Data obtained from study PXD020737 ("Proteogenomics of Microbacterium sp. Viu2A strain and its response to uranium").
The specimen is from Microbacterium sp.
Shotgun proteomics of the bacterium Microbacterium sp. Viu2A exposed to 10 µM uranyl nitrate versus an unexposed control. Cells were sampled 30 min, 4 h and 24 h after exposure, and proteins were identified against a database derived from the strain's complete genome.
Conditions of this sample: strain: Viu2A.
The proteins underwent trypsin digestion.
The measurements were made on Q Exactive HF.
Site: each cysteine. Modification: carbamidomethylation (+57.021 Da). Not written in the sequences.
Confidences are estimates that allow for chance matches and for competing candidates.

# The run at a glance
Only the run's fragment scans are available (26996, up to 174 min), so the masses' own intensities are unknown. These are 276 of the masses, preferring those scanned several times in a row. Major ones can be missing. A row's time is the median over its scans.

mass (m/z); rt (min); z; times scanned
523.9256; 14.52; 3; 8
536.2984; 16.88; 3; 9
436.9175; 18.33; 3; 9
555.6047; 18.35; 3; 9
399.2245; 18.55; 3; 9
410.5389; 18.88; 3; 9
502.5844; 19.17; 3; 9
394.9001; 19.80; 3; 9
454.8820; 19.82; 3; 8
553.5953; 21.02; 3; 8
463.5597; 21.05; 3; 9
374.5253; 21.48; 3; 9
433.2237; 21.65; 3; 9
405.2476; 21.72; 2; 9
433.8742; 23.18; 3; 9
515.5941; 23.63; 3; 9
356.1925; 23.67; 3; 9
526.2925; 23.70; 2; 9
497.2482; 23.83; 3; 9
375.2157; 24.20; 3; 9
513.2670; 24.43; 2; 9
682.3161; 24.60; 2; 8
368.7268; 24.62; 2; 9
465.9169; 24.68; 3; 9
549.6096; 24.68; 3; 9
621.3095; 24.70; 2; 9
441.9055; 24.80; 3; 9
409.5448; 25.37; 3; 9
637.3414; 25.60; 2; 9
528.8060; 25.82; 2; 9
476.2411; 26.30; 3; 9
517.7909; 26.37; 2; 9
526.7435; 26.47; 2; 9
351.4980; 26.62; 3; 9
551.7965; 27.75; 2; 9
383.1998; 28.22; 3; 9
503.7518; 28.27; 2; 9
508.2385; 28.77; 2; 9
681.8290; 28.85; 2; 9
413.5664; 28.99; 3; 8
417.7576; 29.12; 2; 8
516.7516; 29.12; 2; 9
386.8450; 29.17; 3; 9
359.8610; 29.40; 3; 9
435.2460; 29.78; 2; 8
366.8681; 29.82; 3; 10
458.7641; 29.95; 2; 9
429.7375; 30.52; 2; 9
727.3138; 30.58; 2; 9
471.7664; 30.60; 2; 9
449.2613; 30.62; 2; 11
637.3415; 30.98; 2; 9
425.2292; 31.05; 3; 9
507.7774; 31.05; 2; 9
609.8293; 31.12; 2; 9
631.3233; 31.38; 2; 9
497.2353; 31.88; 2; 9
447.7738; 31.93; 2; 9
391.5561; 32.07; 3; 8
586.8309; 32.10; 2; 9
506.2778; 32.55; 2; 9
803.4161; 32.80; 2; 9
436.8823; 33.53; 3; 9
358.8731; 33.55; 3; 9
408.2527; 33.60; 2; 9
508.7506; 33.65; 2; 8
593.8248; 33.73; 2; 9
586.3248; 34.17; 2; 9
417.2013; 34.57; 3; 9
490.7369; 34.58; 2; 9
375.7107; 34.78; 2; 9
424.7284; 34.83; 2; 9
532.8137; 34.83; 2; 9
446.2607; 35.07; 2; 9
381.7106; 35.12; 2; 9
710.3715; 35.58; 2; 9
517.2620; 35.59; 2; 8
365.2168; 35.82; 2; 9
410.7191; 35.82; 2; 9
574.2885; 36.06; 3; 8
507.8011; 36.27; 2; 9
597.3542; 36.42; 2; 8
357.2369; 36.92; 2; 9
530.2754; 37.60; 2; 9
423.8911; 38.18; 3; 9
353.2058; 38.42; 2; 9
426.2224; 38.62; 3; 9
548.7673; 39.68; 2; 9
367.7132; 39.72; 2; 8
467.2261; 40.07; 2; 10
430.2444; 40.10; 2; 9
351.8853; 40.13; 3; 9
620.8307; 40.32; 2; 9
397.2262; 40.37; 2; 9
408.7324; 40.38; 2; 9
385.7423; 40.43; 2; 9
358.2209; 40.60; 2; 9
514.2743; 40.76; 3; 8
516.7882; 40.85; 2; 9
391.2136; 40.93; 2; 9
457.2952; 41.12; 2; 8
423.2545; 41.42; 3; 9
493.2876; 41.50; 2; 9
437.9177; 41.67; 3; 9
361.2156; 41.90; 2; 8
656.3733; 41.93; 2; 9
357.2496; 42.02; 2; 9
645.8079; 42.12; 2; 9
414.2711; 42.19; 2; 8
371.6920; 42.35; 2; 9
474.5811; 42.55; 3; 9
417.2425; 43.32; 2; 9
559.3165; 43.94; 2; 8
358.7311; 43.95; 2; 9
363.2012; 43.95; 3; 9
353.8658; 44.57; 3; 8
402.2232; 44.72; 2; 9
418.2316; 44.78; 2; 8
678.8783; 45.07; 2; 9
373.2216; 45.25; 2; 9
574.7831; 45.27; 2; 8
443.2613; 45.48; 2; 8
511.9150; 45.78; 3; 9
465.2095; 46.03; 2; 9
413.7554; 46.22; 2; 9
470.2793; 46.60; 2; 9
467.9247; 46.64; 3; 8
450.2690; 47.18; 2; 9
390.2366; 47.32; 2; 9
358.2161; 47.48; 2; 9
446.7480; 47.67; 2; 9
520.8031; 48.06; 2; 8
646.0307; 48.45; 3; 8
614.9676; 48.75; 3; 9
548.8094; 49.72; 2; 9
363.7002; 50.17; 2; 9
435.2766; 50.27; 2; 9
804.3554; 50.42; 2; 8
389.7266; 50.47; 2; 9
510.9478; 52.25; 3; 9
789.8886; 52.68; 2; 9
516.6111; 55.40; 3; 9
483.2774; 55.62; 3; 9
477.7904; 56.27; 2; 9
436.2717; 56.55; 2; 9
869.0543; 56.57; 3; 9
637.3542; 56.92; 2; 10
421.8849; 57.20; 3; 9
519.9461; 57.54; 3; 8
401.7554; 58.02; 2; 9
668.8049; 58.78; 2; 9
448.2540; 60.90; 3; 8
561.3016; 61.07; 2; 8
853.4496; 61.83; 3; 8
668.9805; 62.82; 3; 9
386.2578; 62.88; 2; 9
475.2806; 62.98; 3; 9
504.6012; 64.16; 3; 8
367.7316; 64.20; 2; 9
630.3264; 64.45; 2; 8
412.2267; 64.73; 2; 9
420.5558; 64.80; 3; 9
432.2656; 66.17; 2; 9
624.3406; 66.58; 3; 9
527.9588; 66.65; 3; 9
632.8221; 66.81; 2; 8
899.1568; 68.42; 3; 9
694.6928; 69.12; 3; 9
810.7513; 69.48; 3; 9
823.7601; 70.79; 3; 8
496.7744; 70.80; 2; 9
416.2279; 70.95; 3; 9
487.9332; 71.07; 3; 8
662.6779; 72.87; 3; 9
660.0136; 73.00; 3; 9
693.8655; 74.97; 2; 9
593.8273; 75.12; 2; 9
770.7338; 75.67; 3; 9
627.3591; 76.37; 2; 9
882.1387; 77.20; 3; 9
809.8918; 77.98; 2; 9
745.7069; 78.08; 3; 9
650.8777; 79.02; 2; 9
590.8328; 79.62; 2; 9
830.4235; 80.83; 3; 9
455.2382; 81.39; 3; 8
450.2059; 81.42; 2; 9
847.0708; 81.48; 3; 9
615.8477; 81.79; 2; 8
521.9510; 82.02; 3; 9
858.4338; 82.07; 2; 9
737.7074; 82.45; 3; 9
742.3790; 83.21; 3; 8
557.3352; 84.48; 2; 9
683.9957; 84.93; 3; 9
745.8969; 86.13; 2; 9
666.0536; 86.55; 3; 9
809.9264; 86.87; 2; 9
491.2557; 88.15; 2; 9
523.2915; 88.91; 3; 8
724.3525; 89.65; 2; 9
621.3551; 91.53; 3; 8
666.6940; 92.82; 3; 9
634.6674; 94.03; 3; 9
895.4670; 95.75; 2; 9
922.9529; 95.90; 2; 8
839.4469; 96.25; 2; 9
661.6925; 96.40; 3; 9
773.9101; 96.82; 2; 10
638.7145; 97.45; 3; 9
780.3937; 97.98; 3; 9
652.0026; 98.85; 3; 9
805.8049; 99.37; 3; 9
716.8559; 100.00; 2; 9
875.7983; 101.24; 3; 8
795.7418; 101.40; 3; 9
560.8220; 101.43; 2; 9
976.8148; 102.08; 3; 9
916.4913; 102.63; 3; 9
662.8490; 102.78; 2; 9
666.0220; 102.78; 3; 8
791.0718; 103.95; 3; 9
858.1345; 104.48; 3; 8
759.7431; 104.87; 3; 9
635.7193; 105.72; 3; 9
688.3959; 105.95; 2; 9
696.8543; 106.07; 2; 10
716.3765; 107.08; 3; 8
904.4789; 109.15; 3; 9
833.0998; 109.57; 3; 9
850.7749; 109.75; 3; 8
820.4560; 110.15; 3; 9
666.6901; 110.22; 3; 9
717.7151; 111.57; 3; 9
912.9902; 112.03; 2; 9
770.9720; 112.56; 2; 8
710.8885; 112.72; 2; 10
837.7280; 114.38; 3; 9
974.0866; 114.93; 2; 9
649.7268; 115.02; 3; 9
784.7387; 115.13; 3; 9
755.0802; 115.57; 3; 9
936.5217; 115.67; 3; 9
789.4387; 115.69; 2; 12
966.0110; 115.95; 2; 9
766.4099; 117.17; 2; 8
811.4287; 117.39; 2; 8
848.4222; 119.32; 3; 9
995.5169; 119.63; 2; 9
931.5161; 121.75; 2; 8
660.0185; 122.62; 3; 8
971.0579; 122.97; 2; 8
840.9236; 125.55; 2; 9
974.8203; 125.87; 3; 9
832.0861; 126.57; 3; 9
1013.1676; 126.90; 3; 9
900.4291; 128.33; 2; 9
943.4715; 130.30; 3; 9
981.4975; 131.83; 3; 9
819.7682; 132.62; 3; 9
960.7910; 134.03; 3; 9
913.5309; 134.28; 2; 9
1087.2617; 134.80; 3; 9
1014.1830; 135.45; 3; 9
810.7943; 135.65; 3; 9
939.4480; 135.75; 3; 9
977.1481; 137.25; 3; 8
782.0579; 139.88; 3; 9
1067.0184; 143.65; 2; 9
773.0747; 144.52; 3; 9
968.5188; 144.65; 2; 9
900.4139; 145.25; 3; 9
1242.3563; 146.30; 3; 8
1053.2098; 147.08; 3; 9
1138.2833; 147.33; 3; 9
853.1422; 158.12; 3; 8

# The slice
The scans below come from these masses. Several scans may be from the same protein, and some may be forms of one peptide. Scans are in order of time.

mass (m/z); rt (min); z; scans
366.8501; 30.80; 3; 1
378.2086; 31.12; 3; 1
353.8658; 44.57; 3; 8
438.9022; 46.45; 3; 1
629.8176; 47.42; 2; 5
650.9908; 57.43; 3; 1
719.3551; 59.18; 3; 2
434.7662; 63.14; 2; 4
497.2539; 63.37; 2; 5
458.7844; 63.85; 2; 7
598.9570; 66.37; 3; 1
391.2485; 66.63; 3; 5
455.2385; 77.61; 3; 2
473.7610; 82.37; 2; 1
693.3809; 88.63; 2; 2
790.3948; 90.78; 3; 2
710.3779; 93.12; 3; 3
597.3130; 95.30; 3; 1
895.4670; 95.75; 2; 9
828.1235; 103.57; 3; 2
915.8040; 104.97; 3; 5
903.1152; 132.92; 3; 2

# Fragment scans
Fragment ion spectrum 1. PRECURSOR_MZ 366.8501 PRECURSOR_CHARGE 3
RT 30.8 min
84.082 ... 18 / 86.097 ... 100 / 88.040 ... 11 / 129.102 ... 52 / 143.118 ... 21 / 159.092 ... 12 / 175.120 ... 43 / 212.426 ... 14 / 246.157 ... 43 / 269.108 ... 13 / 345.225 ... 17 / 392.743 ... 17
Best candidate: MHEGLDAVAR 0.90
Protein: Argininosuccinate lyase (argH, A0A4Y4B697, Microbacterium maritypicum)
Annotation: {"86.097": "imm(L/I)", "88.040": "imm(D)", "175.120": "y1", "246.157": "y2", "269.108": "b2", "345.225": "y3"}

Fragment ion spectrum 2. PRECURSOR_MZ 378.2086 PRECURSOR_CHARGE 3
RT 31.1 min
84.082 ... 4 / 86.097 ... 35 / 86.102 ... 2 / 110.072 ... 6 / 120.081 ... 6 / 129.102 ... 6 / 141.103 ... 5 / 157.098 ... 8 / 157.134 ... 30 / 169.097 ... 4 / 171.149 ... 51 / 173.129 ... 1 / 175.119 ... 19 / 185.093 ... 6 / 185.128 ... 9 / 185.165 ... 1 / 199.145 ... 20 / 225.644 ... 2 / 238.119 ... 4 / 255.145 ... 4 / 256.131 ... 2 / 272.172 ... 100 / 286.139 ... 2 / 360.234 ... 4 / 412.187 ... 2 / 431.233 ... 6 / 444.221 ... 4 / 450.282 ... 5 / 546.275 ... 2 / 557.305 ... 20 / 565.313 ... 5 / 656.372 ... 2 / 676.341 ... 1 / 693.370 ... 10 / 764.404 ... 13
Best candidate: ALSPAQDFKR 0.99
Protein: Phosphoribosylamine--glycine ligase (purD, A0A4Y4B4H3, Microbacterium maritypicum)
Annotation: {"84.082": "imm(K-NH3)", "86.097": "imm(L/I)", "120.081": "imm(F)", "157.134": "a2", "175.119": "y1", "185.128": "b2", "225.644": "y3^2", "238.119": "internal SPA-H2O", "256.131": "internal SPA", "431.233": "y7^2", "450.282": "y3", "565.313": "y4", "676.341": "y5-NH3", "693.370": "y5", "764.404": "y6"}

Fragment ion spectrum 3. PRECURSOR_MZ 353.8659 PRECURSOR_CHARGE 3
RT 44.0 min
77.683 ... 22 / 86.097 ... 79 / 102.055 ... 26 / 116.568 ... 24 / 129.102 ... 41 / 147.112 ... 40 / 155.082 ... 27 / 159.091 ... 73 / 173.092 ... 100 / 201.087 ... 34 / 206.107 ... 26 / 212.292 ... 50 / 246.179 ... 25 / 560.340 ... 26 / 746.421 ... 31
Best candidate: AELWKDAVK 0.99
Protein: Fumarate hydratase class II (fumC, A0AAD3X3T4, Microbacterium maritypicum)
Annotation: {"86.097": "imm(L/I)", "102.055": "imm(E)", "129.102": "y1-H2O", "147.112": "y1", "159.091": "imm(W)", "173.092": "a2", "201.087": "b2", "246.179": "y2", "560.340": "y5", "746.421": "y6"}

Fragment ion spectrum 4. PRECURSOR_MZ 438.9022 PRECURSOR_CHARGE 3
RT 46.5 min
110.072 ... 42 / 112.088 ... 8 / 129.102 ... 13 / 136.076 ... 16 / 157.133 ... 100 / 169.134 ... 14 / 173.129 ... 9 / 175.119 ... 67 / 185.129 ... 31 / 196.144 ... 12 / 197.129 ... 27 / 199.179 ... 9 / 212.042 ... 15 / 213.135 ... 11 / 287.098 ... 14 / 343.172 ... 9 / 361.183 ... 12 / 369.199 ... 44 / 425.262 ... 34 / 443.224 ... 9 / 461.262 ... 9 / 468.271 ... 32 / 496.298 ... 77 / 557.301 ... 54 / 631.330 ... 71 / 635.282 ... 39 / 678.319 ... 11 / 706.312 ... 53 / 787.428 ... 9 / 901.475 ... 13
Best candidate: DRAYEAIAHIR 0.99
Protein: Phosphoribosylamine--glycine ligase (purD, A0A4Y4B4H3, Microbacterium maritypicum)
Annotation: {"110.072": "imm(H)", "112.088": "imm(R-NH3)", "136.076": "imm(Y)", "157.133": "internal AI-CO", "175.119": "y1", "185.129": "internal AI", "213.135": "y3^2", "343.172": "b3", "425.262": "y3", "496.298": "y4", "635.282": "b5", "678.319": "a6", "706.312": "b6"}

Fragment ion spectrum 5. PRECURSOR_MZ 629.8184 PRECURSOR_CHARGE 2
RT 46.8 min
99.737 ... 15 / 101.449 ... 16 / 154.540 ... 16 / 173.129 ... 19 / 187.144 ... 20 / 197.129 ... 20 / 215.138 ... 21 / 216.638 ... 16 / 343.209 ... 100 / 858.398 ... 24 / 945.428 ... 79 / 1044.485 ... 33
Best candidate: ITVSDDVADPAR 0.90
Protein: Quinolinate synthase (nadA, A0AAJ5SHF1, Microbacterium maritypicum)
Annotation: {"187.144": "a2", "197.129": "b2-H2O", "215.138": "b2", "343.209": "y3", "858.398": "y8", "945.428": "y9", "1044.485": "y10"}

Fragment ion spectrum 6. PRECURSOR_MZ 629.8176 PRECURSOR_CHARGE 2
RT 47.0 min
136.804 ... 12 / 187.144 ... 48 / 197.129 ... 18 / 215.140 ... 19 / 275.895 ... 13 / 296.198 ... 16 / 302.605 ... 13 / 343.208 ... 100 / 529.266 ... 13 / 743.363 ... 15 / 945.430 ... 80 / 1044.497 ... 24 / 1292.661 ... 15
Same precursor as scan 5 and at about the same time. Recurring here: that scan's b2, y3, y9 and y10.
Best candidate: ITVSDDVADPAR 0.90
Protein: Quinolinate synthase (nadA, A0AAJ5SHF1, Microbacterium maritypicum)
Annotation: {"187.144": "a2", "197.129": "b2-H2O", "215.140": "b2", "296.198": "b3-H2O", "343.208": "y3", "529.266": "y5", "743.363": "y7", "945.430": "y9", "1044.497": "y10"}

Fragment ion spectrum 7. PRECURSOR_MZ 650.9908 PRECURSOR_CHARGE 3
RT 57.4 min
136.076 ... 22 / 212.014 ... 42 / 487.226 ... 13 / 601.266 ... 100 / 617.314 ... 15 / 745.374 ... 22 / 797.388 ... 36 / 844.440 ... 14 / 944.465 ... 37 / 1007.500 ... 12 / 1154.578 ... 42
Best candidate: RTNDNPVFYVQYAHAR 0.90
Protein: Arginine--tRNA ligase (argS, A0AAD3X4N5, Microbacterium maritypicum)
Annotation: {"136.076": "imm(Y)", "487.226": "b4", "601.266": "b5", "617.314": "y5", "745.374": "y6", "797.388": "b7", "844.440": "y7", "944.465": "b8", "1007.500": "y8", "1154.578": "y9"}

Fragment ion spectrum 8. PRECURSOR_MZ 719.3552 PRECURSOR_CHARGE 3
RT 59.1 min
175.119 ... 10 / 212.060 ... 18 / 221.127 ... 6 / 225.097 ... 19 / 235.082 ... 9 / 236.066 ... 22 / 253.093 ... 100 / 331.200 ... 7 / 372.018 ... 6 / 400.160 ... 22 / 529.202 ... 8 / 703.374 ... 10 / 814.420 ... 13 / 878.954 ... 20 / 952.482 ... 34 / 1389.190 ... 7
Best candidate: DHFEAQANRDGLVEASGALR 0.90
Protein: Fumarate hydratase class II (fumC, A0AAD3X3T4, Microbacterium maritypicum)
Annotation: {"175.119": "y1", "225.097": "a2", "235.082": "b2-H2O", "253.093": "b2", "400.160": "b3", "529.202": "b4", "703.374": "y7", "814.420": "y16^2", "878.954": "y17^2", "952.482": "y18^2"}

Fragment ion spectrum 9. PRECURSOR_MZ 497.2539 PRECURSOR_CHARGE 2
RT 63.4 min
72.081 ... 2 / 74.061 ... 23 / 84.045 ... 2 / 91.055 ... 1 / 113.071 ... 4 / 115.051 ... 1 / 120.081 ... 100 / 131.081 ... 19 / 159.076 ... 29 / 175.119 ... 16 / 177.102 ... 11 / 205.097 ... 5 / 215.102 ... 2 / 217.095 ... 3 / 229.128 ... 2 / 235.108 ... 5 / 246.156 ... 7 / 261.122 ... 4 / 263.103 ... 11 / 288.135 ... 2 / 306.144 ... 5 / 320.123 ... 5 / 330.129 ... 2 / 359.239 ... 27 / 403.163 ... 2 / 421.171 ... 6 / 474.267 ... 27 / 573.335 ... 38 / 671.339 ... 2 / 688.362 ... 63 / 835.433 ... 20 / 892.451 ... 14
Best candidate: TGFDVDIAR 0.99
Protein: ABC transporter substrate-binding protein (F6W70_15615, A0A4Y4B383, Microbacterium maritypicum)
Annotation: {"72.081": "imm(V)", "74.061": "a1", "120.081": "imm(F)", "131.081": "a2", "159.076": "b2", "175.119": "y1", "177.102": "internal GF-CO", "205.097": "internal GF", "215.102": "internal DV", "229.128": "y2-NH3", "235.108": "internal FD-CO", "246.156": "y2", "263.103": "internal FD", "288.135": "b3-H2O", "306.144": "b3", "320.123": "internal GFD", "330.129": "internal DVD", "359.239": "y3", "403.163": "b4-H2O", "421.171": "b4", "474.267": "y4", "573.335": "y5", "671.339": "y6-NH3", "688.362": "y6", "835.433": "y7", "892.451": "y8"}

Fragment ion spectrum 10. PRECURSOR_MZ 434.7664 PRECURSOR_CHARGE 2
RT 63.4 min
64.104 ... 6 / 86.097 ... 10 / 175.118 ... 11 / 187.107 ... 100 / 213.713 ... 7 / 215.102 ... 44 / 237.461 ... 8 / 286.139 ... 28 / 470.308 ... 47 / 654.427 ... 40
Best candidate: DVALPVVR 0.99
Protein: Phosphoribosylamine--glycine ligase (purD, A0A4Y4B4H3, Microbacterium maritypicum)
Annotation: {"86.097": "imm(L/I)", "175.118": "y1", "187.107": "a2", "215.102": "b2", "286.139": "b3", "470.308": "y4", "654.427": "y6"}

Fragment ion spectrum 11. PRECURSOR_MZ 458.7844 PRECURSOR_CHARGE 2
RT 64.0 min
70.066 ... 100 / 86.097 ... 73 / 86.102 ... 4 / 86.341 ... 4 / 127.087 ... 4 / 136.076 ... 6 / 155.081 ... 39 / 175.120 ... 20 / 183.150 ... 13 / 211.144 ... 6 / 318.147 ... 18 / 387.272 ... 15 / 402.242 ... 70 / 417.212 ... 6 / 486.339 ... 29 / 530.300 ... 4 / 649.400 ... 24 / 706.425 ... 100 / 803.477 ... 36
Best candidate: IPGYVLVR 0.99
Protein: Transcription termination/antitermination protein NusG (nusG, A0A4Y4B1A2, Microbacterium maritypicum)
Annotation: {"70.066": "imm(P)", "86.097": "imm(L/I)", "127.087": "internal PG-CO", "136.076": "imm(Y)", "155.081": "internal PG", "175.120": "y1", "183.150": "a2", "211.144": "b2", "318.147": "internal PGY", "387.272": "y3", "402.242": "y7^2", "417.212": "internal PGYV", "486.339": "y4", "530.300": "b5", "649.400": "y5", "706.425": "y6", "803.477": "y7"}

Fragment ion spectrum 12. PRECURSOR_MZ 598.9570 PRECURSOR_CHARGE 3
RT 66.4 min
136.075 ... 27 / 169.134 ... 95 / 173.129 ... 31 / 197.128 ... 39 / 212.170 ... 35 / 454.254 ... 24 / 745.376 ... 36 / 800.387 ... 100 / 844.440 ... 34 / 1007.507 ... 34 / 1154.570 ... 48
Relative to scan 7, this peptide measures about 156.10 Da lighter. The peaks in common include scan 7's y6, y7, y8 and y9.
Best candidate: TNDNPVFYVQYAHAR 0.90
Protein: Arginine--tRNA ligase (argS, A0AAD3X4N5, Microbacterium maritypicum)
Annotation: {"136.075": "imm(Y)", "169.134": "internal PV-CO", "197.128": "internal PV", "454.254": "y4", "745.376": "y6", "844.440": "y7", "1007.507": "y8", "1154.570": "y9"}

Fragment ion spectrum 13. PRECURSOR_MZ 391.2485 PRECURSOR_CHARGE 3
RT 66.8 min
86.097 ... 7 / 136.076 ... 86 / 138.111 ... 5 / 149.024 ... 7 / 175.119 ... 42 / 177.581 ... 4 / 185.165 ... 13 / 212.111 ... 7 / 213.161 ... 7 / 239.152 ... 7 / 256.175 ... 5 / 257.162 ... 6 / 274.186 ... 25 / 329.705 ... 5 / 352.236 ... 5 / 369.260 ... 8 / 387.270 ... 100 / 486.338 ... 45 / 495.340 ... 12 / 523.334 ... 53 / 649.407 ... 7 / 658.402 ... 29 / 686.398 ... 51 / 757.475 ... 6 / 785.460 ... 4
Against scan 11, this peptide measures about 255.17 Da heavier. Shared peaks include that scan's y1, y3, y4 and y5. Moved by the same mass: that scan's b5 to 785.460 (b7 here).
Best candidate: VRIPGYVLVR 0.99
Protein: Transcription termination/antitermination protein NusG (nusG, A0A4Y4B1A2, Microbacterium maritypicum)
Annotation: {"86.097": "imm(L/I)", "136.076": "imm(Y)", "175.119": "y1", "185.165": "internal VL-CO", "213.161": "internal VL", "239.152": "b2-NH3", "256.175": "b2", "257.162": "y2-NH3", "274.186": "y2", "352.236": "b3-NH3", "369.260": "b3", "387.270": "y3", "486.338": "y4", "495.340": "a5", "523.334": "b5", "649.407": "y5", "658.402": "a6", "686.398": "b6", "757.475": "a7", "785.460": "b7"}

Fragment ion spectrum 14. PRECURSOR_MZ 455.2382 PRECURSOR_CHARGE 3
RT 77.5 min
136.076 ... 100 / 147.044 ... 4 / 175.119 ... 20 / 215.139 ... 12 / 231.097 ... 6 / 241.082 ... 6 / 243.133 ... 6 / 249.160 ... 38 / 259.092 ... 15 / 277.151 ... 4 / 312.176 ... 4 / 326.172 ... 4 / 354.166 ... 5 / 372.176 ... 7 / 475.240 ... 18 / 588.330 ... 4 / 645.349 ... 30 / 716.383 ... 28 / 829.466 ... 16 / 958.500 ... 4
Best candidate: YLEELAGLYHR 0.99
Protein: Arginine--tRNA ligase (argS, A0AAD3X4N5, Microbacterium maritypicum)
Annotation: {"136.076": "imm(Y)", "175.119": "y1", "215.139": "internal LE-CO", "231.097": "internal EE-CO", "241.082": "internal EE-H2O", "243.133": "internal LE", "249.160": "a2", "259.092": "internal EE", "277.151": "b2", "312.176": "y2", "354.166": "internal LEE-H2O", "372.176": "internal LEE", "475.240": "y3", "588.330": "y4", "645.349": "y5", "716.383": "y6", "829.466": "y7", "958.500": "y8"}

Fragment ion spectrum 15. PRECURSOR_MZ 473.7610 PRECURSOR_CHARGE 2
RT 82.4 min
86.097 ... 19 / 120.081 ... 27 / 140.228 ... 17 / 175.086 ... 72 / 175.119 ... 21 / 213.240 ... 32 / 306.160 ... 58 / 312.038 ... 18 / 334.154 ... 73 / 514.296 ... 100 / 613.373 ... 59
Best candidate: FWVPIER 0.99
Protein: DUF262 domain-containing protein (PWF71_07480, A0AAJ5VE26, Microbacterium maritypicum)
Annotation: {"86.097": "imm(L/I)", "120.081": "imm(F)", "175.119": "y1", "306.160": "a2", "334.154": "b2", "514.296": "y4", "613.373": "y5"}

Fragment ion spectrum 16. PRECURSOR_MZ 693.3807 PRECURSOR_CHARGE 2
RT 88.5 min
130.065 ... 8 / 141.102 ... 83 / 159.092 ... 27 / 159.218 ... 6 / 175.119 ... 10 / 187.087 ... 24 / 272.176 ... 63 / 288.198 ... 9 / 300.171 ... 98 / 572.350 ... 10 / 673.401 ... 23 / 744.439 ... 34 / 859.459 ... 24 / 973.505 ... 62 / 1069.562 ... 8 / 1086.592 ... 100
Best candidate: LWLNDATGQVLR 0.99
Protein: Arginine--tRNA ligase (argS, A0AAD3X4N5, Microbacterium maritypicum)
Annotation: {"159.092": "imm(W)", "175.119": "y1", "272.176": "a2", "288.198": "y2", "300.171": "b2", "572.350": "y5", "673.401": "y6", "744.439": "y7", "859.459": "y8", "973.505": "y9", "1069.562": "y10-NH3", "1086.592": "y10"}

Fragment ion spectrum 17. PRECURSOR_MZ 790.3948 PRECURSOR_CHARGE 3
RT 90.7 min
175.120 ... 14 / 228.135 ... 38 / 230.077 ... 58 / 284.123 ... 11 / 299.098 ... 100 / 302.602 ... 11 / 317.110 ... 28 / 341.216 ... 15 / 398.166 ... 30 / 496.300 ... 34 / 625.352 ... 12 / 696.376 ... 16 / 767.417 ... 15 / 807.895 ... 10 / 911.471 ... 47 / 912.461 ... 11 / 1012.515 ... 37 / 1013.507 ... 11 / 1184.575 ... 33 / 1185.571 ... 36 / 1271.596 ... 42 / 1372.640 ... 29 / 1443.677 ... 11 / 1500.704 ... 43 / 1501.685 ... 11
Best candidate: NDSVLNILGATSGDTGSAAEHALR 0.99
Protein: Threonine synthase (thrC, A0A4Y4B651, Microbacterium maritypicum)
Annotation: {"175.120": "y1", "228.135": "internal LN", "230.077": "b2", "299.098": "b3-H2O", "317.110": "b3", "341.216": "internal LNI", "398.166": "b4-H2O", "496.300": "y4", "625.352": "y5", "696.376": "y6", "767.417": "y7", "911.471": "y9", "912.461": "y19-NH3^2", "1012.515": "y10", "1184.575": "y12", "1185.571": "y12 13C", "1271.596": "y13", "1372.640": "y14", "1443.677": "y15", "1500.704": "y16"}

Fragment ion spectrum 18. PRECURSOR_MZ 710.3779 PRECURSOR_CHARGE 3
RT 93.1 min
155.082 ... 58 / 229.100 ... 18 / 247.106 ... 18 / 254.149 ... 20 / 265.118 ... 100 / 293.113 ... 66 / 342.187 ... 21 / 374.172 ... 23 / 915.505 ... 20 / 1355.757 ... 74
Best candidate: EYVEPGVPMLVLETAKPEK 0.60; or something unlisted 0.40
Protein: Threonine synthase (thrC, A0A4Y4B651, Microbacterium maritypicum), if the peptide is right
Annotation: {"155.082": "internal PG", "229.100": "internal PM", "254.149": "internal PGV", "265.118": "a2", "293.113": "b2", "342.187": "internal PML", "374.172": "b3-H2O", "915.505": "y8", "1355.757": "y12"}

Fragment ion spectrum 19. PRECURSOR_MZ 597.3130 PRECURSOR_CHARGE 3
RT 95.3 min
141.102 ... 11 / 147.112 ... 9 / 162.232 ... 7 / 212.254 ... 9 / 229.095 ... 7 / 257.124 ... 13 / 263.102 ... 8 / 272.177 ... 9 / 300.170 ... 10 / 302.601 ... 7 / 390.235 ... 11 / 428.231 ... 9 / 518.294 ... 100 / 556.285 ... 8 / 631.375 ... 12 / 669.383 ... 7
Best candidate: IWQQIFDNNLGASGVK 0.99
Protein: ABC transporter substrate-binding protein (F6W70_15615, A0A4Y4B383, Microbacterium maritypicum)
Annotation: {"147.112": "y1", "229.095": "internal NN", "257.124": "internal QQ", "263.102": "internal FD", "272.177": "a2", "300.170": "b2", "390.235": "y4", "428.231": "b3", "518.294": "y6", "556.285": "b4", "631.375": "y7"}

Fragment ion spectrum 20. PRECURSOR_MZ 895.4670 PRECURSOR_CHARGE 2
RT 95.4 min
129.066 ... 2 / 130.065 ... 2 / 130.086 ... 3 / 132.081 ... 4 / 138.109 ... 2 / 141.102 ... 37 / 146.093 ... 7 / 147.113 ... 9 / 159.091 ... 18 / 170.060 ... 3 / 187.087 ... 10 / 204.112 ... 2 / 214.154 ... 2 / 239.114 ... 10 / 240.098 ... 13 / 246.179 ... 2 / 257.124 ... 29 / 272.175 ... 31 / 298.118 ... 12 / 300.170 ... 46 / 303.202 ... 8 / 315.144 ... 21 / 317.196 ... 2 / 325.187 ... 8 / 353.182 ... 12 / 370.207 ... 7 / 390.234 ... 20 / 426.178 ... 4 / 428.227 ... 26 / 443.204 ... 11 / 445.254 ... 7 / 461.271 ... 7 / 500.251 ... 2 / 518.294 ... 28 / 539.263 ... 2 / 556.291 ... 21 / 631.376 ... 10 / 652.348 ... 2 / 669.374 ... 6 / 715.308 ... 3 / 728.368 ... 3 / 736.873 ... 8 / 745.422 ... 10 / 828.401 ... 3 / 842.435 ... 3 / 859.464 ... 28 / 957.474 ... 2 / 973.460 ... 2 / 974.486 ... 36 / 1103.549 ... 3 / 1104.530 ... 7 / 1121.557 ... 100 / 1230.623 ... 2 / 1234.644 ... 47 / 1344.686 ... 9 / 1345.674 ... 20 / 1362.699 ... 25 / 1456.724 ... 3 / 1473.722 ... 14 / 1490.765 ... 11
The same neutral mass as scan 19, at another charge and at about the same time. Recurring here: that scan's b2, b3, b4, y1, y4, y6 and y7.
Best candidate: IWQQIFDNNLGASGVK 0.99
Protein: ABC transporter substrate-binding protein (F6W70_15615, A0A4Y4B383, Microbacterium maritypicum)
Annotation: {"129.066": "internal GA", "130.086": "y1-NH3", "147.113": "y1", "159.091": "imm(W)", "246.179": "y2", "257.124": "internal QQ", "272.175": "a2", "300.170": "b2", "303.202": "y3", "315.144": "internal WQ", "370.207": "internal QQI", "390.234": "y4", "428.227": "b3", "443.204": "internal WQQ", "461.271": "y5", "518.294": "y6", "539.263": "b4-NH3", "556.291": "b4", "631.376": "y7", "652.348": "b5-NH3", "669.374": "b5", "736.873": "y14-H2O^2", "745.422": "y8", "842.435": "y9-NH3", "859.464": "y9", "957.474": "y10-NH3", "974.486": "y10", "1103.549": "y11-H2O", "1104.530": "y11-NH3", "1121.557": "y11", "1234.644": "y12", "1344.686": "y13-H2O", "1345.674": "y13-NH3", "1362.699": "y13", "1473.722": "y14-NH3", "1490.765": "y14"}

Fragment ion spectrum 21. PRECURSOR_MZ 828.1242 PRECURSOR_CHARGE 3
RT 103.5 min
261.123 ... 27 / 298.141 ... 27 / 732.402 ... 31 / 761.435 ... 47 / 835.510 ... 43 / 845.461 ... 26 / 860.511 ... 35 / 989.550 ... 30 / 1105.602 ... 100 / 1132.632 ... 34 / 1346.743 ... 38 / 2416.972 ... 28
Best candidate: GGLAVARPLPAEVDFEVGETITIK 0.90
Protein: Transcription termination/antitermination protein NusG (nusG, A0A4Y4B1A2, Microbacterium maritypicum)
Annotation: {"298.141": "internal PAE", "761.435": "y7", "835.510": "b9", "860.511": "y8", "989.550": "y9", "1132.632": "b12", "1346.743": "b14"}

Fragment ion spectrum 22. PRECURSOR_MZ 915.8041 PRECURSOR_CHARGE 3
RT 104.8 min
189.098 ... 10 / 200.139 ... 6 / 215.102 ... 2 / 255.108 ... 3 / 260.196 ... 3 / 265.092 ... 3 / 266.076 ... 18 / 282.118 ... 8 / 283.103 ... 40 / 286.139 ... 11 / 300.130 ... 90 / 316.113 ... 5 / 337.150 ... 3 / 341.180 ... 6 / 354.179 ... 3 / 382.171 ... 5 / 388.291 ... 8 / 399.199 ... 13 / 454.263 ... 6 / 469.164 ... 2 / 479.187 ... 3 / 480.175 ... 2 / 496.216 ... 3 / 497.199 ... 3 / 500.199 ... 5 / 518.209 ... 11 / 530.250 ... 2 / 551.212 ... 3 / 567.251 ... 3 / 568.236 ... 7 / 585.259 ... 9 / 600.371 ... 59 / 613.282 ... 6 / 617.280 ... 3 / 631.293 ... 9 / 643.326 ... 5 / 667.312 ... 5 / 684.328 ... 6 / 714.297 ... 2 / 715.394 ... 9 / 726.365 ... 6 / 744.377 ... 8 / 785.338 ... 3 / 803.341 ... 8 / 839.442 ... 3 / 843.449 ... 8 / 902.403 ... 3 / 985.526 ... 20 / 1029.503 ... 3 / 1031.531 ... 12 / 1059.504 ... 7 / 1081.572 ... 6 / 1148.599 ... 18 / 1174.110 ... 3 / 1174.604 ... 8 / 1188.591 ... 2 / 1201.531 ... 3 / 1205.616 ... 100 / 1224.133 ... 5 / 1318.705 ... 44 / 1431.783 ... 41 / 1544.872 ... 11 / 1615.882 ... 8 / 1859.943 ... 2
Best candidate: NGQVDAVTTDEAILIGYAAQDPDKLK 0.99
Protein: ABC transporter substrate-binding protein (F6W70_15615, A0A4Y4B383, Microbacterium maritypicum)
Annotation: {"215.102": "internal VD", "260.196": "y2", "282.118": "b3-H2O", "283.103": "b3-NH3", "286.139": "internal VDA", "300.130": "b3", "316.113": "internal DEA", "341.180": "internal PDK", "382.171": "b4-NH3", "388.291": "y3", "399.199": "b4", "454.263": "internal PDKL", "496.216": "b5-H2O", "497.199": "b5-NH3", "567.251": "b6-H2O", "568.236": "b6-NH3", "585.259": "b6", "600.371": "y5", "667.312": "b7-NH3", "684.328": "b7", "715.394": "y6", "843.449": "y7", "985.526": "y9", "1031.531": "y19^2", "1148.599": "y10", "1174.110": "y22^2", "1188.591": "y11-NH3", "1201.531": "b12", "1205.616": "y11", "1318.705": "y12", "1431.783": "y13", "1544.872": "y14", "1615.882": "y15", "1859.943": "y17"}

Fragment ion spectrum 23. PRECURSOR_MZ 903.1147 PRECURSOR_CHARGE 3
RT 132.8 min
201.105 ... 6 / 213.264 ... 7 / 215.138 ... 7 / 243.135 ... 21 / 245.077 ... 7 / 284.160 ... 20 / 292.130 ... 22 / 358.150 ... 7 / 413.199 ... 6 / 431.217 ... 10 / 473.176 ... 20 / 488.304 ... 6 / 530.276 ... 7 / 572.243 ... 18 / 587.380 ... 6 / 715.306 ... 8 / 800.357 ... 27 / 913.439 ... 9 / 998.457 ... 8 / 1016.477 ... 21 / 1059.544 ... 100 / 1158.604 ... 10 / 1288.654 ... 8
Best candidate: STLEVEDEIYQIEVPMEDVVEIK 0.90
Protein: Transcription termination/antitermination protein NusG (nusG, A0A4Y4B1A2, Microbacterium maritypicum)
Annotation: {"215.138": "internal TL", "243.135": "internal LE", "245.077": "internal ED", "284.160": "b3-H2O", "292.130": "internal YQ", "413.199": "b4-H2O", "431.217": "b4", "488.304": "y4", "530.276": "b5", "587.380": "y5", "998.457": "b9-H2O", "1016.477": "b9", "1059.544": "y9", "1158.604": "y10"}

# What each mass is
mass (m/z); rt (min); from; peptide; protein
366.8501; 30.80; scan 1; MHEGLDAVAR; argH
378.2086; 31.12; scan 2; ALSPAQDFKR; purD
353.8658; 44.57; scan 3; AELWKDAVK; fumC
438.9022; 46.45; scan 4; DRAYEAIAHIR; purD
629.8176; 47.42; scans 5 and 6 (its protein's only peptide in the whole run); ITVSDDVADPAR; nadA (rests on one peptide)
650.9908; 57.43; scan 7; RTNDNPVFYVQYAHAR; argS
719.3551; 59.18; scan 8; DHFEAQANRDGLVEASGALR; fumC
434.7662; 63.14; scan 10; DVALPVVR; purD
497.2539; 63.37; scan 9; TGFDVDIAR; ABC transporter substrate-binding protein (A0A4Y4B383)
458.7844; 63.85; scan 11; IPGYVLVR; nusG
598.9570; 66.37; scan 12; TNDNPVFYVQYAHAR; argS
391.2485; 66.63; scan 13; VRIPGYVLVR; nusG
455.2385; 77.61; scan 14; YLEELAGLYHR; argS
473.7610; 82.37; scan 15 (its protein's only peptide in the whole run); FWVPIER; DUF262 domain-containing protein (A0AAJ5VE26) (rests on one peptide)
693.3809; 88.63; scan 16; LWLNDATGQVLR; argS
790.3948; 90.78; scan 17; NDSVLNILGATSGDTGSAAEHALR; thrC
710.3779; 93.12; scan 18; EYVEPGVPMLVLETAKPEK (uncertain); thrC, if the peptide is right
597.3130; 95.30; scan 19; IWQQIFDNNLGASGVK; ABC transporter substrate-binding protein (A0A4Y4B383)
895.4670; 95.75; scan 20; IWQQIFDNNLGASGVK; ABC transporter substrate-binding protein (A0A4Y4B383)
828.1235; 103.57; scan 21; GGLAVARPLPAEVDFEVGETITIK; nusG
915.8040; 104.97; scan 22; NGQVDAVTTDEAILIGYAAQDPDKLK; ABC transporter substrate-binding protein (A0A4Y4B383)
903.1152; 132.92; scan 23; STLEVEDEIYQIEVPMEDVVEIK; nusG

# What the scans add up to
- Scans 2, 4 and 10: 3 peptides of Phosphoribosylamine--glycine ligase (purD, A0A4Y4B4H3, Microbacterium maritypicum). These scans cover residues 199-208, 247-254 and 399-409 of its 425 residues.
- Scans 3 and 8: 2 peptides of Fumarate hydratase class II (fumC, A0AAD3X3T4, Microbacterium maritypicum). These scans cover residues 171-179 and 259-278 of its 464 residues.
- Scans 7, 12, 14 and 16: 4 peptides of Arginine--tRNA ligase (argS, A0AAD3X4N5, Microbacterium maritypicum). These scans cover residues 424-439, 496-506 and 529-540 of its 554 residues.
- Scans 9, 19, 20 and 22: 3 peptides of ABC transporter substrate-binding protein (F6W70_15615, A0A4Y4B383, Microbacterium maritypicum). These scans cover residues 93-101, 219-244 and 280-295 of its 305 residues.
- Scans 11, 13, 21 and 23: 4 peptides of Transcription termination/antitermination protein NusG (nusG, A0A4Y4B1A2, Microbacterium maritypicum). These scans cover residues 180-202, 212-221 and 279-302 of its 347 residues.